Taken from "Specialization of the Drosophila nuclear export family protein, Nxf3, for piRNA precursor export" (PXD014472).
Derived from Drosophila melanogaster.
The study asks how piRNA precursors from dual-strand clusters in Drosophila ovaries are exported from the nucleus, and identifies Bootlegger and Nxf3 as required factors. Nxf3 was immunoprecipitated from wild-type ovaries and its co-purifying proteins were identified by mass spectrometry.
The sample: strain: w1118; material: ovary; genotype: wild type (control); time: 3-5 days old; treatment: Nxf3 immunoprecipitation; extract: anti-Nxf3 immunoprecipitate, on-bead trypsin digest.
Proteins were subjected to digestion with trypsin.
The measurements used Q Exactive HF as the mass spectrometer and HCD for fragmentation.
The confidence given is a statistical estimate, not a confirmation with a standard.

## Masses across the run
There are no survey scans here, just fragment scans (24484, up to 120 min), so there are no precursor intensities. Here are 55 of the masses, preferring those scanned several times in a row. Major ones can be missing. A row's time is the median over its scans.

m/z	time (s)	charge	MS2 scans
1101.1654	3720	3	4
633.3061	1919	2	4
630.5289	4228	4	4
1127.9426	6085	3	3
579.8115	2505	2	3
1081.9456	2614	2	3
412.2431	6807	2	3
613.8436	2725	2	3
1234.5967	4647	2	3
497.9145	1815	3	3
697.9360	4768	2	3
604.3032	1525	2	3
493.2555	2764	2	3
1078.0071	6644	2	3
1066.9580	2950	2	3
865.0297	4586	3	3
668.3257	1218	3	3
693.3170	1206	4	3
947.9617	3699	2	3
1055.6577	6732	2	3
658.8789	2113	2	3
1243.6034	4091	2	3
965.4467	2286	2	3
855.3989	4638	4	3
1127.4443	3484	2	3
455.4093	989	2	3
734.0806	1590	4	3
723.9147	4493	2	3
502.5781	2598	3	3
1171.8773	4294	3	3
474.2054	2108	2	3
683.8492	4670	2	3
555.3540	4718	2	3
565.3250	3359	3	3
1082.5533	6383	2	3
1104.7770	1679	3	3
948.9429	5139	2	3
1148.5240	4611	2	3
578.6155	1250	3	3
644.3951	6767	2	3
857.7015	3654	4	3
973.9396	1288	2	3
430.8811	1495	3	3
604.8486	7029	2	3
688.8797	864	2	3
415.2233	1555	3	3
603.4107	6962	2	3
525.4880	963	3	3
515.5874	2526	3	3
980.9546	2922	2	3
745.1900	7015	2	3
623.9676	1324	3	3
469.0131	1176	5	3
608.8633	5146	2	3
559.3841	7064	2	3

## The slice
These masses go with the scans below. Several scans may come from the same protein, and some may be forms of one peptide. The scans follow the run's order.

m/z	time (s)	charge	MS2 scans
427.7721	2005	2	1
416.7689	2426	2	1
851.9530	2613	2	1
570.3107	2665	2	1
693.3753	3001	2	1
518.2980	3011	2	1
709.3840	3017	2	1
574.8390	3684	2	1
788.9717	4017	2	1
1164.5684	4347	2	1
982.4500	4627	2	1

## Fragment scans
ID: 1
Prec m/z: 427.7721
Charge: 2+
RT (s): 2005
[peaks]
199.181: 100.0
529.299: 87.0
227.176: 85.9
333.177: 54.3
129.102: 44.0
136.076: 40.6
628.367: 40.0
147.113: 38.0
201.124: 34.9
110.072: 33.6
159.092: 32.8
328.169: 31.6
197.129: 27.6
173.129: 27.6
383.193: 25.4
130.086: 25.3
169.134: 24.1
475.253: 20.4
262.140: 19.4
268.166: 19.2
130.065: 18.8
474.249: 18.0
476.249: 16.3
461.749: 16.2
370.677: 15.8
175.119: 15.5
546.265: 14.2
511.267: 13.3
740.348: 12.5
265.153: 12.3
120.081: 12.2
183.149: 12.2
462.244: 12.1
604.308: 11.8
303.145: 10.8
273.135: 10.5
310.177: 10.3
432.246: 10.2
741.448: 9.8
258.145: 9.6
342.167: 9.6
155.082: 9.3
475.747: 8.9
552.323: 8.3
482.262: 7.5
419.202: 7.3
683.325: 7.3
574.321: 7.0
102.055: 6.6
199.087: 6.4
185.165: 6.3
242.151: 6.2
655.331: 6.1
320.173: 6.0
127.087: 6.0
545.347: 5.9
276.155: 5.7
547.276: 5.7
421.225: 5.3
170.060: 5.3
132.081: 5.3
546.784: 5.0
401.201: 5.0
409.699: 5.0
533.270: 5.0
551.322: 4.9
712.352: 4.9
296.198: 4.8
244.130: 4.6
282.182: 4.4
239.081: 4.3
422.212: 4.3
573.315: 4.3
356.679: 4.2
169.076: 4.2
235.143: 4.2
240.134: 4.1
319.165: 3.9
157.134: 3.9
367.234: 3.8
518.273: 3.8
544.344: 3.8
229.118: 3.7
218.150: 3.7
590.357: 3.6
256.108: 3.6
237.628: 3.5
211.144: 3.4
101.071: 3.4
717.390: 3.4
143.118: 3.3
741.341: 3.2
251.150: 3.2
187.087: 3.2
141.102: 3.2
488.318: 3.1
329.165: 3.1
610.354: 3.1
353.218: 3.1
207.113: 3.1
Peak assignments: {"y1 +K": 147.113, "y2 +D": 262.140, "y3 +A": 333.177, "y4 +V": 432.246, "y5 +P": 529.299, "y5(2+)": 265.153, "y6 +V": 628.367, "y7 +L": 741.448, "b2 +IL": 227.176, "y1-18": 129.102, "y1-17": 130.086, "y2-18": 244.130, "y6-18": 610.354, "a2": 199.181, "PVA internal": 268.166, "VPV internal": 296.198, "VPVA internal": 367.234, "PVAD internal": 383.193}
Likeliest peptide: ILVPVADK
Est. probability: 99%
Other contenders: -
Protein: SD03319p (Stoml2, Q8T3K9)

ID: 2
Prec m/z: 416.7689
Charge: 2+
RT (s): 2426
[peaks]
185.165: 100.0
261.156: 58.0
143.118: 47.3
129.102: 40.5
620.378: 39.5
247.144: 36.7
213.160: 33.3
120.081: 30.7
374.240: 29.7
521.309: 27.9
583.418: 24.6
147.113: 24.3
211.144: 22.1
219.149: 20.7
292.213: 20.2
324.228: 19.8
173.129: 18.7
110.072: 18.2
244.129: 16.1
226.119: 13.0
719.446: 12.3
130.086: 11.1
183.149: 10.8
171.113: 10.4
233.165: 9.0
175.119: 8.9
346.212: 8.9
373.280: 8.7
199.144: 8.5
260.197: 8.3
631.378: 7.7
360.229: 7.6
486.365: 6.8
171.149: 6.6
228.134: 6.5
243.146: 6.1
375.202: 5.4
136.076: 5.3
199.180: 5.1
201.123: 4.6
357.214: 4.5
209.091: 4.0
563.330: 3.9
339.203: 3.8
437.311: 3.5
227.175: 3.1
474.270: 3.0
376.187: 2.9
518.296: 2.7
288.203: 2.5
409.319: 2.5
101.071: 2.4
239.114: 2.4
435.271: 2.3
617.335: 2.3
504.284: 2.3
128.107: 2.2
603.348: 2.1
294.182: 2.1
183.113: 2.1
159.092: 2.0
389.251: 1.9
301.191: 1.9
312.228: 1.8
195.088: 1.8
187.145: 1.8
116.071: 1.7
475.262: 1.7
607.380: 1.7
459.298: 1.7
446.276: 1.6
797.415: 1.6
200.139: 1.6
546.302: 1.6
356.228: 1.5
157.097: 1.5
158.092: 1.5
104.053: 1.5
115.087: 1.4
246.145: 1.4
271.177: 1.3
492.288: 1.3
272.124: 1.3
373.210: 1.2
Peak assignments: {"y1 +K": 147.113, "y2 +N": 261.156, "y3 +I": 374.240, "y4 +F": 521.309, "y5 +V": 620.378, "y6 +V": 719.446, "y6(2+)": 360.229, "b2 +IV": 213.160, "b3 +V": 312.228, "b4 +F": 459.298, "y1-18": 129.102, "y1-17": 130.086, "y2-18": 243.146, "y2-17": 244.129, "y3-18": 356.228, "y3-17": 357.214, "y4-17": 504.284, "y5-17": 603.348, "a2": 185.165, "VV-28 internal": 171.149, "VV internal": 199.144, "IN-28 internal": 200.139, "VF-28 internal": 219.149, "IN internal": 228.134, "VF internal": 247.144, "VVF internal": 346.212, "FIN internal": 375.202, "VFIN internal": 474.270, "immonium F": 120.081}
Likeliest peptide: IVVFINK
Est. probability: 99%
Other contenders: -
Protein: Elongation factor Tu (EfTuM, Q86NS6)

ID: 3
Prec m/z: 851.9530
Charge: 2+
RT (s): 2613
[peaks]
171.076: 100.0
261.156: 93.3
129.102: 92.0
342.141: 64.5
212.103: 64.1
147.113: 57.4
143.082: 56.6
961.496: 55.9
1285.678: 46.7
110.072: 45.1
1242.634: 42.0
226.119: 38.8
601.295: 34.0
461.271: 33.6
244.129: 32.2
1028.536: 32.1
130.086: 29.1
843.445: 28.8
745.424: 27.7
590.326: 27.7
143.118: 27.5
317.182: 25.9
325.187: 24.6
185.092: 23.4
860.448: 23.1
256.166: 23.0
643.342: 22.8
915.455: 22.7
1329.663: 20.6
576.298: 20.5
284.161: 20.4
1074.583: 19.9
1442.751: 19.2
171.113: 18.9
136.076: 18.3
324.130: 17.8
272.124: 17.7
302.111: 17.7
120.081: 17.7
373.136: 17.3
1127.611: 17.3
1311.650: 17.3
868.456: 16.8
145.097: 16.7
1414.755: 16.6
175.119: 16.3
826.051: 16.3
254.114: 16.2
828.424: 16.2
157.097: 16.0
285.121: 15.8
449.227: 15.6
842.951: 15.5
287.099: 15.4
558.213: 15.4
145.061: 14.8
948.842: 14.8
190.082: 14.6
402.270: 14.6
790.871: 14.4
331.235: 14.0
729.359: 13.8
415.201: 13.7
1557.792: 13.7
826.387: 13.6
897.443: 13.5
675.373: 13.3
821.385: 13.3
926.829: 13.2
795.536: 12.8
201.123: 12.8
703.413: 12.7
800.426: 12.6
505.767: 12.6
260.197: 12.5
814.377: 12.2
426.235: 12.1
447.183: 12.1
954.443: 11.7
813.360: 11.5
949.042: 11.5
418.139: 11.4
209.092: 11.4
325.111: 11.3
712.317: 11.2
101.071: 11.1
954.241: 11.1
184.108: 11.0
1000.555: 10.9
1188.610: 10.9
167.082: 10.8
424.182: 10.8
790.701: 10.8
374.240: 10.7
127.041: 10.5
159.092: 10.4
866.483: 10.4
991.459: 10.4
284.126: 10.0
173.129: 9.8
Peak assignments: {"y1 +K": 147.113, "y2 +N": 261.156, "y3 +I": 374.240, "y4 +S": 461.271, "y5 +D": 576.298, "y6 +V": 675.373, "b6": 729.359, "b7 +V": 828.424, "b8 +S": 915.455, "b9 +I": 1028.536, "b10 +V": 1127.611, "b11 +D": 1242.634, "b12 +S": 1329.663, "b13 +I": 1442.751, "y1-18": 129.102, "y1-17": 130.086, "y2-17": 244.129, "b6-17": 712.317, "b8-18": 897.443, "b8-18(2+)": 449.227, "b9-18(2+)": 505.767, "b12-18": 1311.650, "a7": 800.426, "a13": 1414.755, "parent-18(2+)": 842.951, "parent-17(2+)": 843.445}
Likeliest peptide: ERESLNVSIVDSINK
Est. probability: 95%
Other contenders: -
Protein: SD03319p (Stoml2, Q8T3K9)

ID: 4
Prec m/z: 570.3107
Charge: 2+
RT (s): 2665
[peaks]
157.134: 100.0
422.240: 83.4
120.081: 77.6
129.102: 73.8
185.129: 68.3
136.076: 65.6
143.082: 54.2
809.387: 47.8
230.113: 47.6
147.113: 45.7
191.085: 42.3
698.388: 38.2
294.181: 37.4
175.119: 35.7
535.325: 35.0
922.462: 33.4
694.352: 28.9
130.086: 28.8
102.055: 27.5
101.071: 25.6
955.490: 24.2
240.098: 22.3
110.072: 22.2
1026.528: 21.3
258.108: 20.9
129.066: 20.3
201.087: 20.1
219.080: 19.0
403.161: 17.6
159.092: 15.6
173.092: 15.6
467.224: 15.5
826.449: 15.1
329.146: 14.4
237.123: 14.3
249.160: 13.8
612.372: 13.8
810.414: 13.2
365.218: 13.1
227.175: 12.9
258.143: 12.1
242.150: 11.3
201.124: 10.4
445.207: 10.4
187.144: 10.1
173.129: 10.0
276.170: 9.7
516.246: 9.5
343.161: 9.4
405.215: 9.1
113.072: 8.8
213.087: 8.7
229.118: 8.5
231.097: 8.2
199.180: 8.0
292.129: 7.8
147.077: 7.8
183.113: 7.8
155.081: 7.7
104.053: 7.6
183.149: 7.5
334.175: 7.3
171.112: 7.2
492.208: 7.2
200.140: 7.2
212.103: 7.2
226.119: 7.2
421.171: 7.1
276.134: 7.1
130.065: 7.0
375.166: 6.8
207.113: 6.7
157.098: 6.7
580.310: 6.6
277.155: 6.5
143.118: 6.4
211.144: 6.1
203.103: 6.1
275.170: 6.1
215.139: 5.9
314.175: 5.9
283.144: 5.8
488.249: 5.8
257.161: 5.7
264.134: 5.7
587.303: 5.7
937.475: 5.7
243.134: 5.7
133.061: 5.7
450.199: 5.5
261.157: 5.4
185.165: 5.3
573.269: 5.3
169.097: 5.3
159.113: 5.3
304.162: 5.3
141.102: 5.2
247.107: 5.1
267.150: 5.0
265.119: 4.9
Peak assignments: {"y1 +K": 147.113, "y2 +F": 294.181, "y3 +A": 365.218, "y4 +G": 422.240, "y5 +I": 535.325, "y6 +Y": 698.388, "y7 +Q": 826.449, "y8 +E": 955.490, "y9 +A": 1026.528, "b2 +LA": 185.129, "b3 +E": 314.175, "y1-18": 129.102, "y1-17": 130.086, "y2-18": 276.170, "y2-17": 277.155, "y4-17": 405.215, "y8-18": 937.475, "a2": 157.134, "IGA internal": 242.150, "GAF internal": 276.134, "AEQ internal": 329.146, "YIG internal": 334.175, "EQY-18 internal": 403.161, "EQY internal": 421.171, "AEQY internal": 492.208, "immonium Q": 101.071, "immonium E": 102.055, "immonium F": 120.081, "immonium Y": 136.076}
Likeliest peptide: LAEQYIGAFK
Est. probability: 99%
Other contenders: -
Protein: SD03319p (Stoml2, Q8T3K9)

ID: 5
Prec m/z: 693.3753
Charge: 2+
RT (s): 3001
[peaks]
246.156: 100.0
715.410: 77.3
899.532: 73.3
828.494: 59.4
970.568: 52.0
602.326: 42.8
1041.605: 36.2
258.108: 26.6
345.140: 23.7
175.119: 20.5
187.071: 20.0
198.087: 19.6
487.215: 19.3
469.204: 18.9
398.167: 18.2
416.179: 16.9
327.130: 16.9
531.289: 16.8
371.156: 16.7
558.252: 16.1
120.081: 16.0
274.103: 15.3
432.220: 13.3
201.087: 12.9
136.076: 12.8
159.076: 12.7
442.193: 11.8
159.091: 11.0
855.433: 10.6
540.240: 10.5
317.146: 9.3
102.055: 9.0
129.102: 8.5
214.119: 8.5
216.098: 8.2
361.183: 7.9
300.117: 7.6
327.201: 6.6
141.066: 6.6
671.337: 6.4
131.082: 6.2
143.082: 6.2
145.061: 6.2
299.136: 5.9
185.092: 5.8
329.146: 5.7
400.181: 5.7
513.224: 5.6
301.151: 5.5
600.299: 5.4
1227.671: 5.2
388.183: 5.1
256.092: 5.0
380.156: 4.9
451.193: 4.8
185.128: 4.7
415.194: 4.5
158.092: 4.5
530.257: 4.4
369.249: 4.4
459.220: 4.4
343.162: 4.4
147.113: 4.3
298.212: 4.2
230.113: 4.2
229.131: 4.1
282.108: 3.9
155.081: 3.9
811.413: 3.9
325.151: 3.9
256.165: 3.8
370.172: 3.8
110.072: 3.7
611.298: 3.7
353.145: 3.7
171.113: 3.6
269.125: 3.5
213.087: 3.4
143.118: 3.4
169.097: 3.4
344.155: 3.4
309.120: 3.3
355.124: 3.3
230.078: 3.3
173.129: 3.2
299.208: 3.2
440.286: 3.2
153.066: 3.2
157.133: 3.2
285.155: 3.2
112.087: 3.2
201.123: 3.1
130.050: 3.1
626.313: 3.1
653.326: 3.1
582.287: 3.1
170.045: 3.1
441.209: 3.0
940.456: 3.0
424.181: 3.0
Peak assignments: {"y1 +R": 175.119, "y2 +A": 246.156, "y3 +D": 361.183, "y4 +A": 432.220, "y5 +V": 531.289, "y6 +A": 602.326, "y7 +I": 715.410, "y8 +I": 828.494, "y9 +A": 899.532, "y10 +A": 970.568, "y11 +A": 1041.605, "y13 +GE": 1227.671, "b2 +AS": 159.076, "b3 +G": 216.098, "b4 +E": 345.140, "b5 +A": 416.179, "b6 +A": 487.215, "b7 +A": 558.252, "b8 +I": 671.337, "y1-17": 158.092, "y2-17": 229.131, "y3-17": 344.155, "y4-17": 415.194, "b2-18": 141.066, "b3-18": 198.087, "b4-18": 327.130, "b5-18": 398.167, "b6-18": 469.204, "b7-18": 540.240, "b8-18": 653.326, "a2": 131.082, "a4": 317.146, "a5": 388.183, "a6": 459.220, "a7": 530.257, "AA internal": 143.082, "AV-28 internal": 143.118, "SG internal": 145.061, "AI-28 internal": 157.133, "AV internal": 171.113, "AI internal": 185.128, "GE internal": 187.071, "EA internal": 201.087, "AAA internal": 214.119, "SGE-18 internal": 256.092, "AAI internal": 256.165, "GEA internal": 258.108, "SGE internal": 274.103, "AII internal": 298.212, "AAAI internal": 327.201, "GEAA internal": 329.146, "EAAA internal": 343.162, "AAII internal": 369.249, "immonium E": 102.055, "immonium R-17": 112.087}
Likeliest peptide: ASGEAAAIIAVADAR
Est. probability: 99%
Other contenders: -
Protein: SD03319p (Stoml2, Q8T3K9)

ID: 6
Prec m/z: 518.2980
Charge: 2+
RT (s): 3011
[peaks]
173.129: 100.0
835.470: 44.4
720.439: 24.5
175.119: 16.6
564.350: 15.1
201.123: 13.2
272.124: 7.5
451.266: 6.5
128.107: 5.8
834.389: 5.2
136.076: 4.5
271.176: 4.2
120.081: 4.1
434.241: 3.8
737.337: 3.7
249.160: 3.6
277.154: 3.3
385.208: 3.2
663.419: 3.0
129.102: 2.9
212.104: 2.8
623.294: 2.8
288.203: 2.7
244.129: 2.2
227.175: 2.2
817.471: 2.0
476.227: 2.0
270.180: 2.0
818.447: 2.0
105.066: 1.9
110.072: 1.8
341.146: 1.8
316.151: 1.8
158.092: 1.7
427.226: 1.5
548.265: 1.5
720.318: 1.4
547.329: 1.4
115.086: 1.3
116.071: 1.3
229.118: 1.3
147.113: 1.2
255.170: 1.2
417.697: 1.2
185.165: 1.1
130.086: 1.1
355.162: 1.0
Peak assignments: {"y1 +R": 175.119, "y2 +L": 288.203, "y3 +Y": 451.266, "y4 +L": 564.350, "y5 +V": 663.419, "y6 +G": 720.439, "y7 +D": 835.470, "b2 +SI": 201.123, "b3 +D": 316.151, "y1-17": 158.092, "y2-17": 271.176, "y3-17": 434.241, "y4-17": 547.329, "y7-17": 818.447, "b4-18": 355.162, "a2": 173.129, "ID internal": 229.118, "LY-28 internal": 249.160, "GVL internal": 270.180, "DGV internal": 272.124, "LY internal": 277.154, "IDGV internal": 385.208, "immonium Y": 136.076}
Likeliest peptide: SIDGVLYLR
Est. probability: 99%
Other contenders: -
Protein: SD03319p (Stoml2, Q8T3K9)

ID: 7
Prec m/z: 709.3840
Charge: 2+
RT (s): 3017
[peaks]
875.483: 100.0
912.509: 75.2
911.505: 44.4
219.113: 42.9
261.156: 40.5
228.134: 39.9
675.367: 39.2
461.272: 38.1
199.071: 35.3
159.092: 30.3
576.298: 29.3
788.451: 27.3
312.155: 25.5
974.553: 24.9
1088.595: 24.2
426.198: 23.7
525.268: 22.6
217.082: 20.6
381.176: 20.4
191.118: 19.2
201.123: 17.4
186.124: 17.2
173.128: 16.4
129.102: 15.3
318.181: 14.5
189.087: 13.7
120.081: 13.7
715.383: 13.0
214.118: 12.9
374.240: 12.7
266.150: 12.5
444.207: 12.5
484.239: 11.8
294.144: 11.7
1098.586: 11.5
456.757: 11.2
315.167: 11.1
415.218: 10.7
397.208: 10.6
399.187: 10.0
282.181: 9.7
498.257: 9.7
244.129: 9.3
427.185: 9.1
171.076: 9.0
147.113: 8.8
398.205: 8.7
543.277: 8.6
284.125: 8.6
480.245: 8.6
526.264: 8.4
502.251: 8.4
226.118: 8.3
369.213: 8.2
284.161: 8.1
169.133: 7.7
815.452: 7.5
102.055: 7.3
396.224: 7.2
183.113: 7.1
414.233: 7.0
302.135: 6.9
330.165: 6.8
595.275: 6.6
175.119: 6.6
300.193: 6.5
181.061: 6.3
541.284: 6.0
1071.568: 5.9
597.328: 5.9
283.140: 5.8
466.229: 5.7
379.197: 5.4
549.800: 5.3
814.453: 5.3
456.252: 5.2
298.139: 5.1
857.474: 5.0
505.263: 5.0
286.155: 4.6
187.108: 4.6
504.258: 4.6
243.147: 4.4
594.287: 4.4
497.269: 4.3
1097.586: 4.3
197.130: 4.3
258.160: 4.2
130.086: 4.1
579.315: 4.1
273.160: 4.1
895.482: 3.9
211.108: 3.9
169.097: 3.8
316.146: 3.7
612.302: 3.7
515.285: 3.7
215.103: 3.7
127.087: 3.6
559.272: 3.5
Relative to scan 3, this peptide measures about 285.14 Da lighter. The peaks in common include that scan's y1, y2, y3, y4, y5 and y6. Moved by the same mass: scan 3's b7 to 543.277 (b5 here).
Peak assignments: {"y1 +K": 147.113, "y2 +N": 261.156, "y3 +I": 374.240, "y4 +S": 461.272, "y5 +D": 576.298, "y6 +V": 675.367, "y7 +I": 788.451, "y8 +S": 875.483, "y9 +V": 974.553, "y10 +N": 1088.595, "b2 +ES": 217.082, "b3 +L": 330.165, "b4 +N": 444.207, "b5 +V": 543.277, "y1-18": 129.102, "y1-17": 130.086, "y2-18": 243.147, "y2-17": 244.129, "y5-17": 559.272, "y8-18": 857.474, "y10-17": 1071.568, "b2-18": 199.071, "b3-18": 312.155, "b4-18": 426.198, "b4-17": 427.185, "b5-18": 525.268, "b6-18": 612.302, "a1": 102.055, "a2": 189.087, "a5": 515.285, "VS-18 internal": 169.097, "SL-28 internal": 173.128, "SL-18 internal": 183.113, "NV-28 internal": 186.124, "VS internal": 187.108, "SL internal": 201.123, "NV internal": 214.118, "VD internal": 215.103, "LN internal": 228.134, "VSI-18 internal": 282.181, "VDS-18 internal": 284.125, "VSI internal": 300.193, "VDS internal": 302.135, "SLN internal": 315.167, "SLNV internal": 414.233, "SIVD internal": 415.218}
Likeliest peptide: ESLNVSIVDSINK
Est. probability: 99%
Other contenders: -
Protein: SD03319p (Stoml2, Q8T3K9)

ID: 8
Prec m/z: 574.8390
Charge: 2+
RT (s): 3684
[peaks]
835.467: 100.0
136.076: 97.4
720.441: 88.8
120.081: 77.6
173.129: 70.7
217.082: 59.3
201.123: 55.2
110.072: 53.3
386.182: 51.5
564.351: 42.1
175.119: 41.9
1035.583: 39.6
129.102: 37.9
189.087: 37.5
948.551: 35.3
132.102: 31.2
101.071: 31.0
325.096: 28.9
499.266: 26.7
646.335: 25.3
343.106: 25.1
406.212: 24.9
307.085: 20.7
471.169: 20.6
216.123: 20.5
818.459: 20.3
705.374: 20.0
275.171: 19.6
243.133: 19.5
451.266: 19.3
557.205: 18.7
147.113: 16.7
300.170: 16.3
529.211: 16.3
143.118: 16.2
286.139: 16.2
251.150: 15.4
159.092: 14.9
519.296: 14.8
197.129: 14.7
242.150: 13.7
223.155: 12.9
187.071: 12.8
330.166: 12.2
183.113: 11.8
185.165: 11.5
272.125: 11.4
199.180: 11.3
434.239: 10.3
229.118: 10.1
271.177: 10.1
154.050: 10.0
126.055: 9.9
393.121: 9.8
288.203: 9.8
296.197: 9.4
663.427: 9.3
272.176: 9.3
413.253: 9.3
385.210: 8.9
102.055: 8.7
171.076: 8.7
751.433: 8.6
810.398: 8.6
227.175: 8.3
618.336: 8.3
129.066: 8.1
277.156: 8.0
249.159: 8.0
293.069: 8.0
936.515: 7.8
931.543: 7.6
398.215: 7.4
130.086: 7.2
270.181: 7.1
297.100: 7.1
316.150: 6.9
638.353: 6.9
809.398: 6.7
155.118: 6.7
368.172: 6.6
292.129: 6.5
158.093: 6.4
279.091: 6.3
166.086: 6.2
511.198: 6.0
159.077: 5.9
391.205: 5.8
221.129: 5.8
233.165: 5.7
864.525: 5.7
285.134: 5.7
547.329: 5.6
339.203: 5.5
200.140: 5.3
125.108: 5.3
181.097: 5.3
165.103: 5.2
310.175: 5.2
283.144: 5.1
Relative to scan 6, this peptide measures about 113.08 Da heavier. Recurring here: that scan's y1, y2, y3, y4, y6 and y7.
Peak assignments: {"y1 +R": 175.119, "y2 +L": 288.203, "y3 +Y": 451.266, "y4 +L": 564.351, "y6 +GV": 720.441, "y7 +D": 835.467, "y8 +I": 948.551, "y9 +S": 1035.583, "b2 +LS": 201.123, "y1-17": 158.093, "y2-17": 271.177, "y3-17": 434.239, "y4-17": 547.329, "b2-18": 183.113, "b3-18": 296.197, "a2": 173.129, "GVL internal": 270.181, "DGV internal": 272.125, "IDG internal": 286.139, "SID internal": 316.150, "IDGV internal": 385.210, "immonium Y": 136.076}
Likeliest peptide: LSIDGVLYLR
Est. probability: 99%
Other contenders: -
Protein: SD03319p (Stoml2, Q8T3K9)

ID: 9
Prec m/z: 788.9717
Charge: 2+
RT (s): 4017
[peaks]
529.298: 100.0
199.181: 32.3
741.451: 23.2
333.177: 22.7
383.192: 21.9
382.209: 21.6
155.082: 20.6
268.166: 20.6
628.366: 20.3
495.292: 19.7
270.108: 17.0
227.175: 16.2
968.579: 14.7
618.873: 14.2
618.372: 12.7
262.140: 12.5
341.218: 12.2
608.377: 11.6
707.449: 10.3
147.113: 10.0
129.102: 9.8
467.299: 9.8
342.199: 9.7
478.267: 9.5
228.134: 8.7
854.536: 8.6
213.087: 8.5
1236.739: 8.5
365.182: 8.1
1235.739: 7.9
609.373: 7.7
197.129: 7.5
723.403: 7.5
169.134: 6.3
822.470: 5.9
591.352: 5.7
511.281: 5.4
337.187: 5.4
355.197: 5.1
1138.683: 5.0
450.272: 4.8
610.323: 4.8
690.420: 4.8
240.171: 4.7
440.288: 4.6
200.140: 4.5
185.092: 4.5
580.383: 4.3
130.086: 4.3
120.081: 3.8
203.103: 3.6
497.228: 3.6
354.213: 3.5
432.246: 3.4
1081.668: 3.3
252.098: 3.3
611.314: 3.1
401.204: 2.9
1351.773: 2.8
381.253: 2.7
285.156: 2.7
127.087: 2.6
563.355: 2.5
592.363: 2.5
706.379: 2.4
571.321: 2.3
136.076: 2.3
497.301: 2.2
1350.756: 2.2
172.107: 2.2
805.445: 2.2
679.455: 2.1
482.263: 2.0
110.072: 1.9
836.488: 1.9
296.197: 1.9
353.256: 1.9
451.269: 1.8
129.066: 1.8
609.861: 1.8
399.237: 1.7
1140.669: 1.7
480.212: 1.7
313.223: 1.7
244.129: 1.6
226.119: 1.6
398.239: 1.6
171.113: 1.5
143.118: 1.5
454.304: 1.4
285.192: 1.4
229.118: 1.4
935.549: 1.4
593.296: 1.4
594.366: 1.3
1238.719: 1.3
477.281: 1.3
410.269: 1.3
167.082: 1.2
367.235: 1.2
Compared with scan 1, the neutral mass is about 722.40 Da heavier. The peaks in common include that scan's b2, y1, y2, y3, y4, y5, y6 and y7.
Peak assignments: {"y1 +K": 147.113, "y2 +D": 262.140, "y3 +A": 333.177, "y4 +V": 432.246, "y5 +P": 529.298, "y6 +V": 628.366, "y7 +L": 741.451, "y8 +I": 854.536, "y9 +N": 968.579, "y10 +L": 1081.668, "y11 +G": 1138.683, "y12 +P": 1235.739, "y12(2+)": 618.372, "y13 +D": 1350.756, "b2 +IL": 227.175, "b3 +D": 342.199, "b7": 723.403, "b8 +I": 836.488, "y1-18": 129.102, "y1-17": 130.086, "y2-18": 244.129, "y12-17(2+)": 609.861, "b5-18": 478.267, "b6-18": 591.352, "b7-17": 706.379, "a2": 199.181, "PG-28 internal": 127.087, "GL-28 internal": 143.118, "PG internal": 155.082, "VP-28 internal": 169.134, "GL internal": 171.113, "DP-28 internal": 185.092, "VP internal": 197.129, "LN-28 internal": 200.140, "DP internal": 213.087, "LN internal": 228.134, "LD internal": 229.118, "PGL internal": 268.166, "DPG internal": 270.108, "GLN internal": 285.156, "VPV internal": 296.197, "LNI internal": 341.218, "VPVA internal": 367.235, "PGLN internal": 382.209, "LDPG internal": 383.192, "GLNI internal": 398.239, "NILV internal": 440.288, "LNIL internal": 454.304, "PGLNI internal": 495.292, "PGLNIL internal": 608.377, "y12(2+)+i": 618.873, "y12+i": 1236.739}
Likeliest peptide: ILDPGLNILVPVADK
Est. probability: 99%
Other contenders: -
Protein: SD03319p (Stoml2, Q8T3K9)

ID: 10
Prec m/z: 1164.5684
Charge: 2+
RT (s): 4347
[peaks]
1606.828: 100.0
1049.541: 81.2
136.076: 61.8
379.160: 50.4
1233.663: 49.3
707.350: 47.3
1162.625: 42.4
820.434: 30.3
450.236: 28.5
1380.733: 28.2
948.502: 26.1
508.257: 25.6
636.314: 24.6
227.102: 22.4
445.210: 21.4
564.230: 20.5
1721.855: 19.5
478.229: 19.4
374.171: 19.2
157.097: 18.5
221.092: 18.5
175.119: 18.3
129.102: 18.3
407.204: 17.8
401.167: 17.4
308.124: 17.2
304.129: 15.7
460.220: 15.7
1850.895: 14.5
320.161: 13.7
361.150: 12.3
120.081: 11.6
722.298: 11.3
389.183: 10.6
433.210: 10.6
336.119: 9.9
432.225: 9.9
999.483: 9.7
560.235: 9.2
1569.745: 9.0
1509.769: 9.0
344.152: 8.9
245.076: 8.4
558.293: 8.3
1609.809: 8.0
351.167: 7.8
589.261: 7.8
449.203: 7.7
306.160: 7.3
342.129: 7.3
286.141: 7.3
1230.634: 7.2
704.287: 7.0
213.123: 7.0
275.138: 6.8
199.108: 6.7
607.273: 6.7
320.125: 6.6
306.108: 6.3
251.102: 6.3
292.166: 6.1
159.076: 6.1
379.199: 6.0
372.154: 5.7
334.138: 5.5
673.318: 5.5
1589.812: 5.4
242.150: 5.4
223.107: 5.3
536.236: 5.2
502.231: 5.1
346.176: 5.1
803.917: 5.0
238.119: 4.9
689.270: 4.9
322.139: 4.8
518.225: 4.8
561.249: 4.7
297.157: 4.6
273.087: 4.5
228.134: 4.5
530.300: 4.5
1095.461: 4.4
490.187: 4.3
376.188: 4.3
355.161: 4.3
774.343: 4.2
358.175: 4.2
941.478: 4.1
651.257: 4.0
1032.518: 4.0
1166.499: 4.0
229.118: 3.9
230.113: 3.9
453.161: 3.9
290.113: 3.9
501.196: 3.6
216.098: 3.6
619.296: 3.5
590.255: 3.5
Peak assignments: {"y1 +R": 175.119, "y2 +M": 306.160, "y3 +T": 407.204, "y4 +T": 508.257, "y5 +Q": 636.314, "y6 +A": 707.350, "y7 +L": 820.434, "y9 +TQ": 1049.541, "y10 +I": 1162.625, "y11 +A": 1233.663, "y12 +F": 1380.733, "y13 +E": 1509.769, "y14 +P": 1606.828, "y14(2+)": 803.917, "y15 +D": 1721.855, "y16 +E": 1850.895, "b2 +AS": 159.076, "b3 +Y": 322.139, "b4 +G": 379.160, "b5 +V": 478.229, "b6 +E": 607.273, "b7 +D": 722.298, "b10 +PEF": 1095.461, "b11 +A": 1166.499, "y9-17": 1032.518, "y14-17": 1589.812, "b3-18": 304.129, "b4-18": 361.150, "b5-18": 460.220, "b6-18": 589.261, "b7-18": 704.287, "a4": 351.167, "a5": 450.236, "GV-28 internal": 129.102, "GV internal": 157.097, "PE-28 internal": 199.108, "YG internal": 221.092, "SY-28 internal": 223.107, "PE internal": 227.102, "VE internal": 229.118, "TQ internal": 230.113, "QL internal": 242.150, "ED internal": 245.076, "SY internal": 251.102, "GVE internal": 286.141, "SYG-18 internal": 290.113, "SYG internal": 308.124, "YGV internal": 320.161, "EDP internal": 342.129, "PEF internal": 374.171, "GVED internal": 401.167, "PEFA internal": 445.210, "YGVE internal": 449.203, "PEFAI internal": 558.293, "immonium F": 120.081, "immonium Y": 136.076}
Likeliest peptide: ASYGVEDPEFAITQLAQTTMR
Est. probability: 99%
Other contenders: -
Protein: SD03319p (Stoml2, Q8T3K9)

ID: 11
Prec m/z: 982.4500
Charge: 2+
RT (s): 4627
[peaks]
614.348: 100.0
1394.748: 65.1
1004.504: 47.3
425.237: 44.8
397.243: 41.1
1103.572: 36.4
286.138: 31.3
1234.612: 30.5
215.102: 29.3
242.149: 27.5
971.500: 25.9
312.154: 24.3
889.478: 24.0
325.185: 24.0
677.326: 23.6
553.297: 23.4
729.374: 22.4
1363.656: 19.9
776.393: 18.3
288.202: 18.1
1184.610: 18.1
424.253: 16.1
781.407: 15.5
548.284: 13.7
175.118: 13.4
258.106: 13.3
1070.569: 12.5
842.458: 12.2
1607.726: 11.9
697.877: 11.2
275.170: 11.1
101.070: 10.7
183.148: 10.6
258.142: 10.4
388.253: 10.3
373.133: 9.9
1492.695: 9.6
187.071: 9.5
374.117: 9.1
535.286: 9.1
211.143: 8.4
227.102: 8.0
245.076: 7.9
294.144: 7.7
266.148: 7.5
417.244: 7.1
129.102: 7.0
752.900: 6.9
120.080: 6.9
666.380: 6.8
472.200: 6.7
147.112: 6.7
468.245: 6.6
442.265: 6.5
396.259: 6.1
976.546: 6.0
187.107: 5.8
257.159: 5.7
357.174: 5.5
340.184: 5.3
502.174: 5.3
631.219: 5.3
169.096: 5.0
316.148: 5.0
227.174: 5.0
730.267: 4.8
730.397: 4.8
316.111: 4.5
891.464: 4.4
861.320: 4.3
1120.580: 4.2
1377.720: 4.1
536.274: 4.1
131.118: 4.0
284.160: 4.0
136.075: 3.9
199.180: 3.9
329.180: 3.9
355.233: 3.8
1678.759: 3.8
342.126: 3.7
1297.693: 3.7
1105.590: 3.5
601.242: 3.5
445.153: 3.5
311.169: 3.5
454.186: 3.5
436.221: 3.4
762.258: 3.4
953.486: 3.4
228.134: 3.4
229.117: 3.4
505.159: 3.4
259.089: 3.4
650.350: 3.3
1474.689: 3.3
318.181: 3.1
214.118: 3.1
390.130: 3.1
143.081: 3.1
Peak assignments: {"y1 +R": 175.118, "y2 +I": 288.202, "y3 +E": 417.244, "y4 +M": 548.284, "y5 +E": 677.326, "y6 +V": 776.393, "y7 +L": 889.478, "y8 +D": 1004.504, "y9 +V": 1103.572, "y10 +M": 1234.612, "y11 +E": 1363.656, "y12 +E": 1492.695, "y13 +D": 1607.726, "y14 +A": 1678.759, "b2 +VD": 215.102, "b3 +A": 286.138, "b4 +A": 357.174, "b5 +D": 472.200, "b6 +E": 601.242, "b8 +EM": 861.320, "y12-18": 1474.689, "a2": 187.107, "a3": 258.142, "a4": 329.180, "DAA internal": 258.106, "ADE internal": 316.111, "DAAD internal": 373.133, "DEE internal": 374.117, "EEM internal": 390.130, "ADEE internal": 445.153, "DEEM internal": 505.159}
Likeliest peptide: VDAADEEMVDLVEMEIR
Est. probability: 99%
Other contenders: -
Protein: Elongation factor Tu (EfTuM, Q86NS6)

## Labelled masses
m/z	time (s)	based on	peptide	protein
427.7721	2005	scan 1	ILVPVADK	Stoml2
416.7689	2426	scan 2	IVVFINK	EfTuM
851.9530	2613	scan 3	ERESLNVSIVDSINK	Stoml2
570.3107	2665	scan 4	LAEQYIGAFK	Stoml2
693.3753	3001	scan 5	ASGEAAAIIAVADAR	Stoml2
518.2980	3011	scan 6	SIDGVLYLR	Stoml2
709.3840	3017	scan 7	ESLNVSIVDSINK	Stoml2
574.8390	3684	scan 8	LSIDGVLYLR	Stoml2
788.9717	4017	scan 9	ILDPGLNILVPVADK	Stoml2
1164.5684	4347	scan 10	ASYGVEDPEFAITQLAQTTMR	Stoml2
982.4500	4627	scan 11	VDAADEEMVDLVEMEIR	EfTuM

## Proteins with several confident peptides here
- Scans 1, 3, 4, 5, 6, 7, 8, 9 and 10: 9 peptides of SD03319p (Stoml2, Q8T3K9). These scans cover residues 66-80, 107-116, 123-143, 157-171, 248-262 and 286-295 of its 369 residues.
- Scans 2 and 11: 2 peptides of Elongation factor Tu (EfTuM, Q86NS6). These scans cover residues 201-224 of its 489 residues.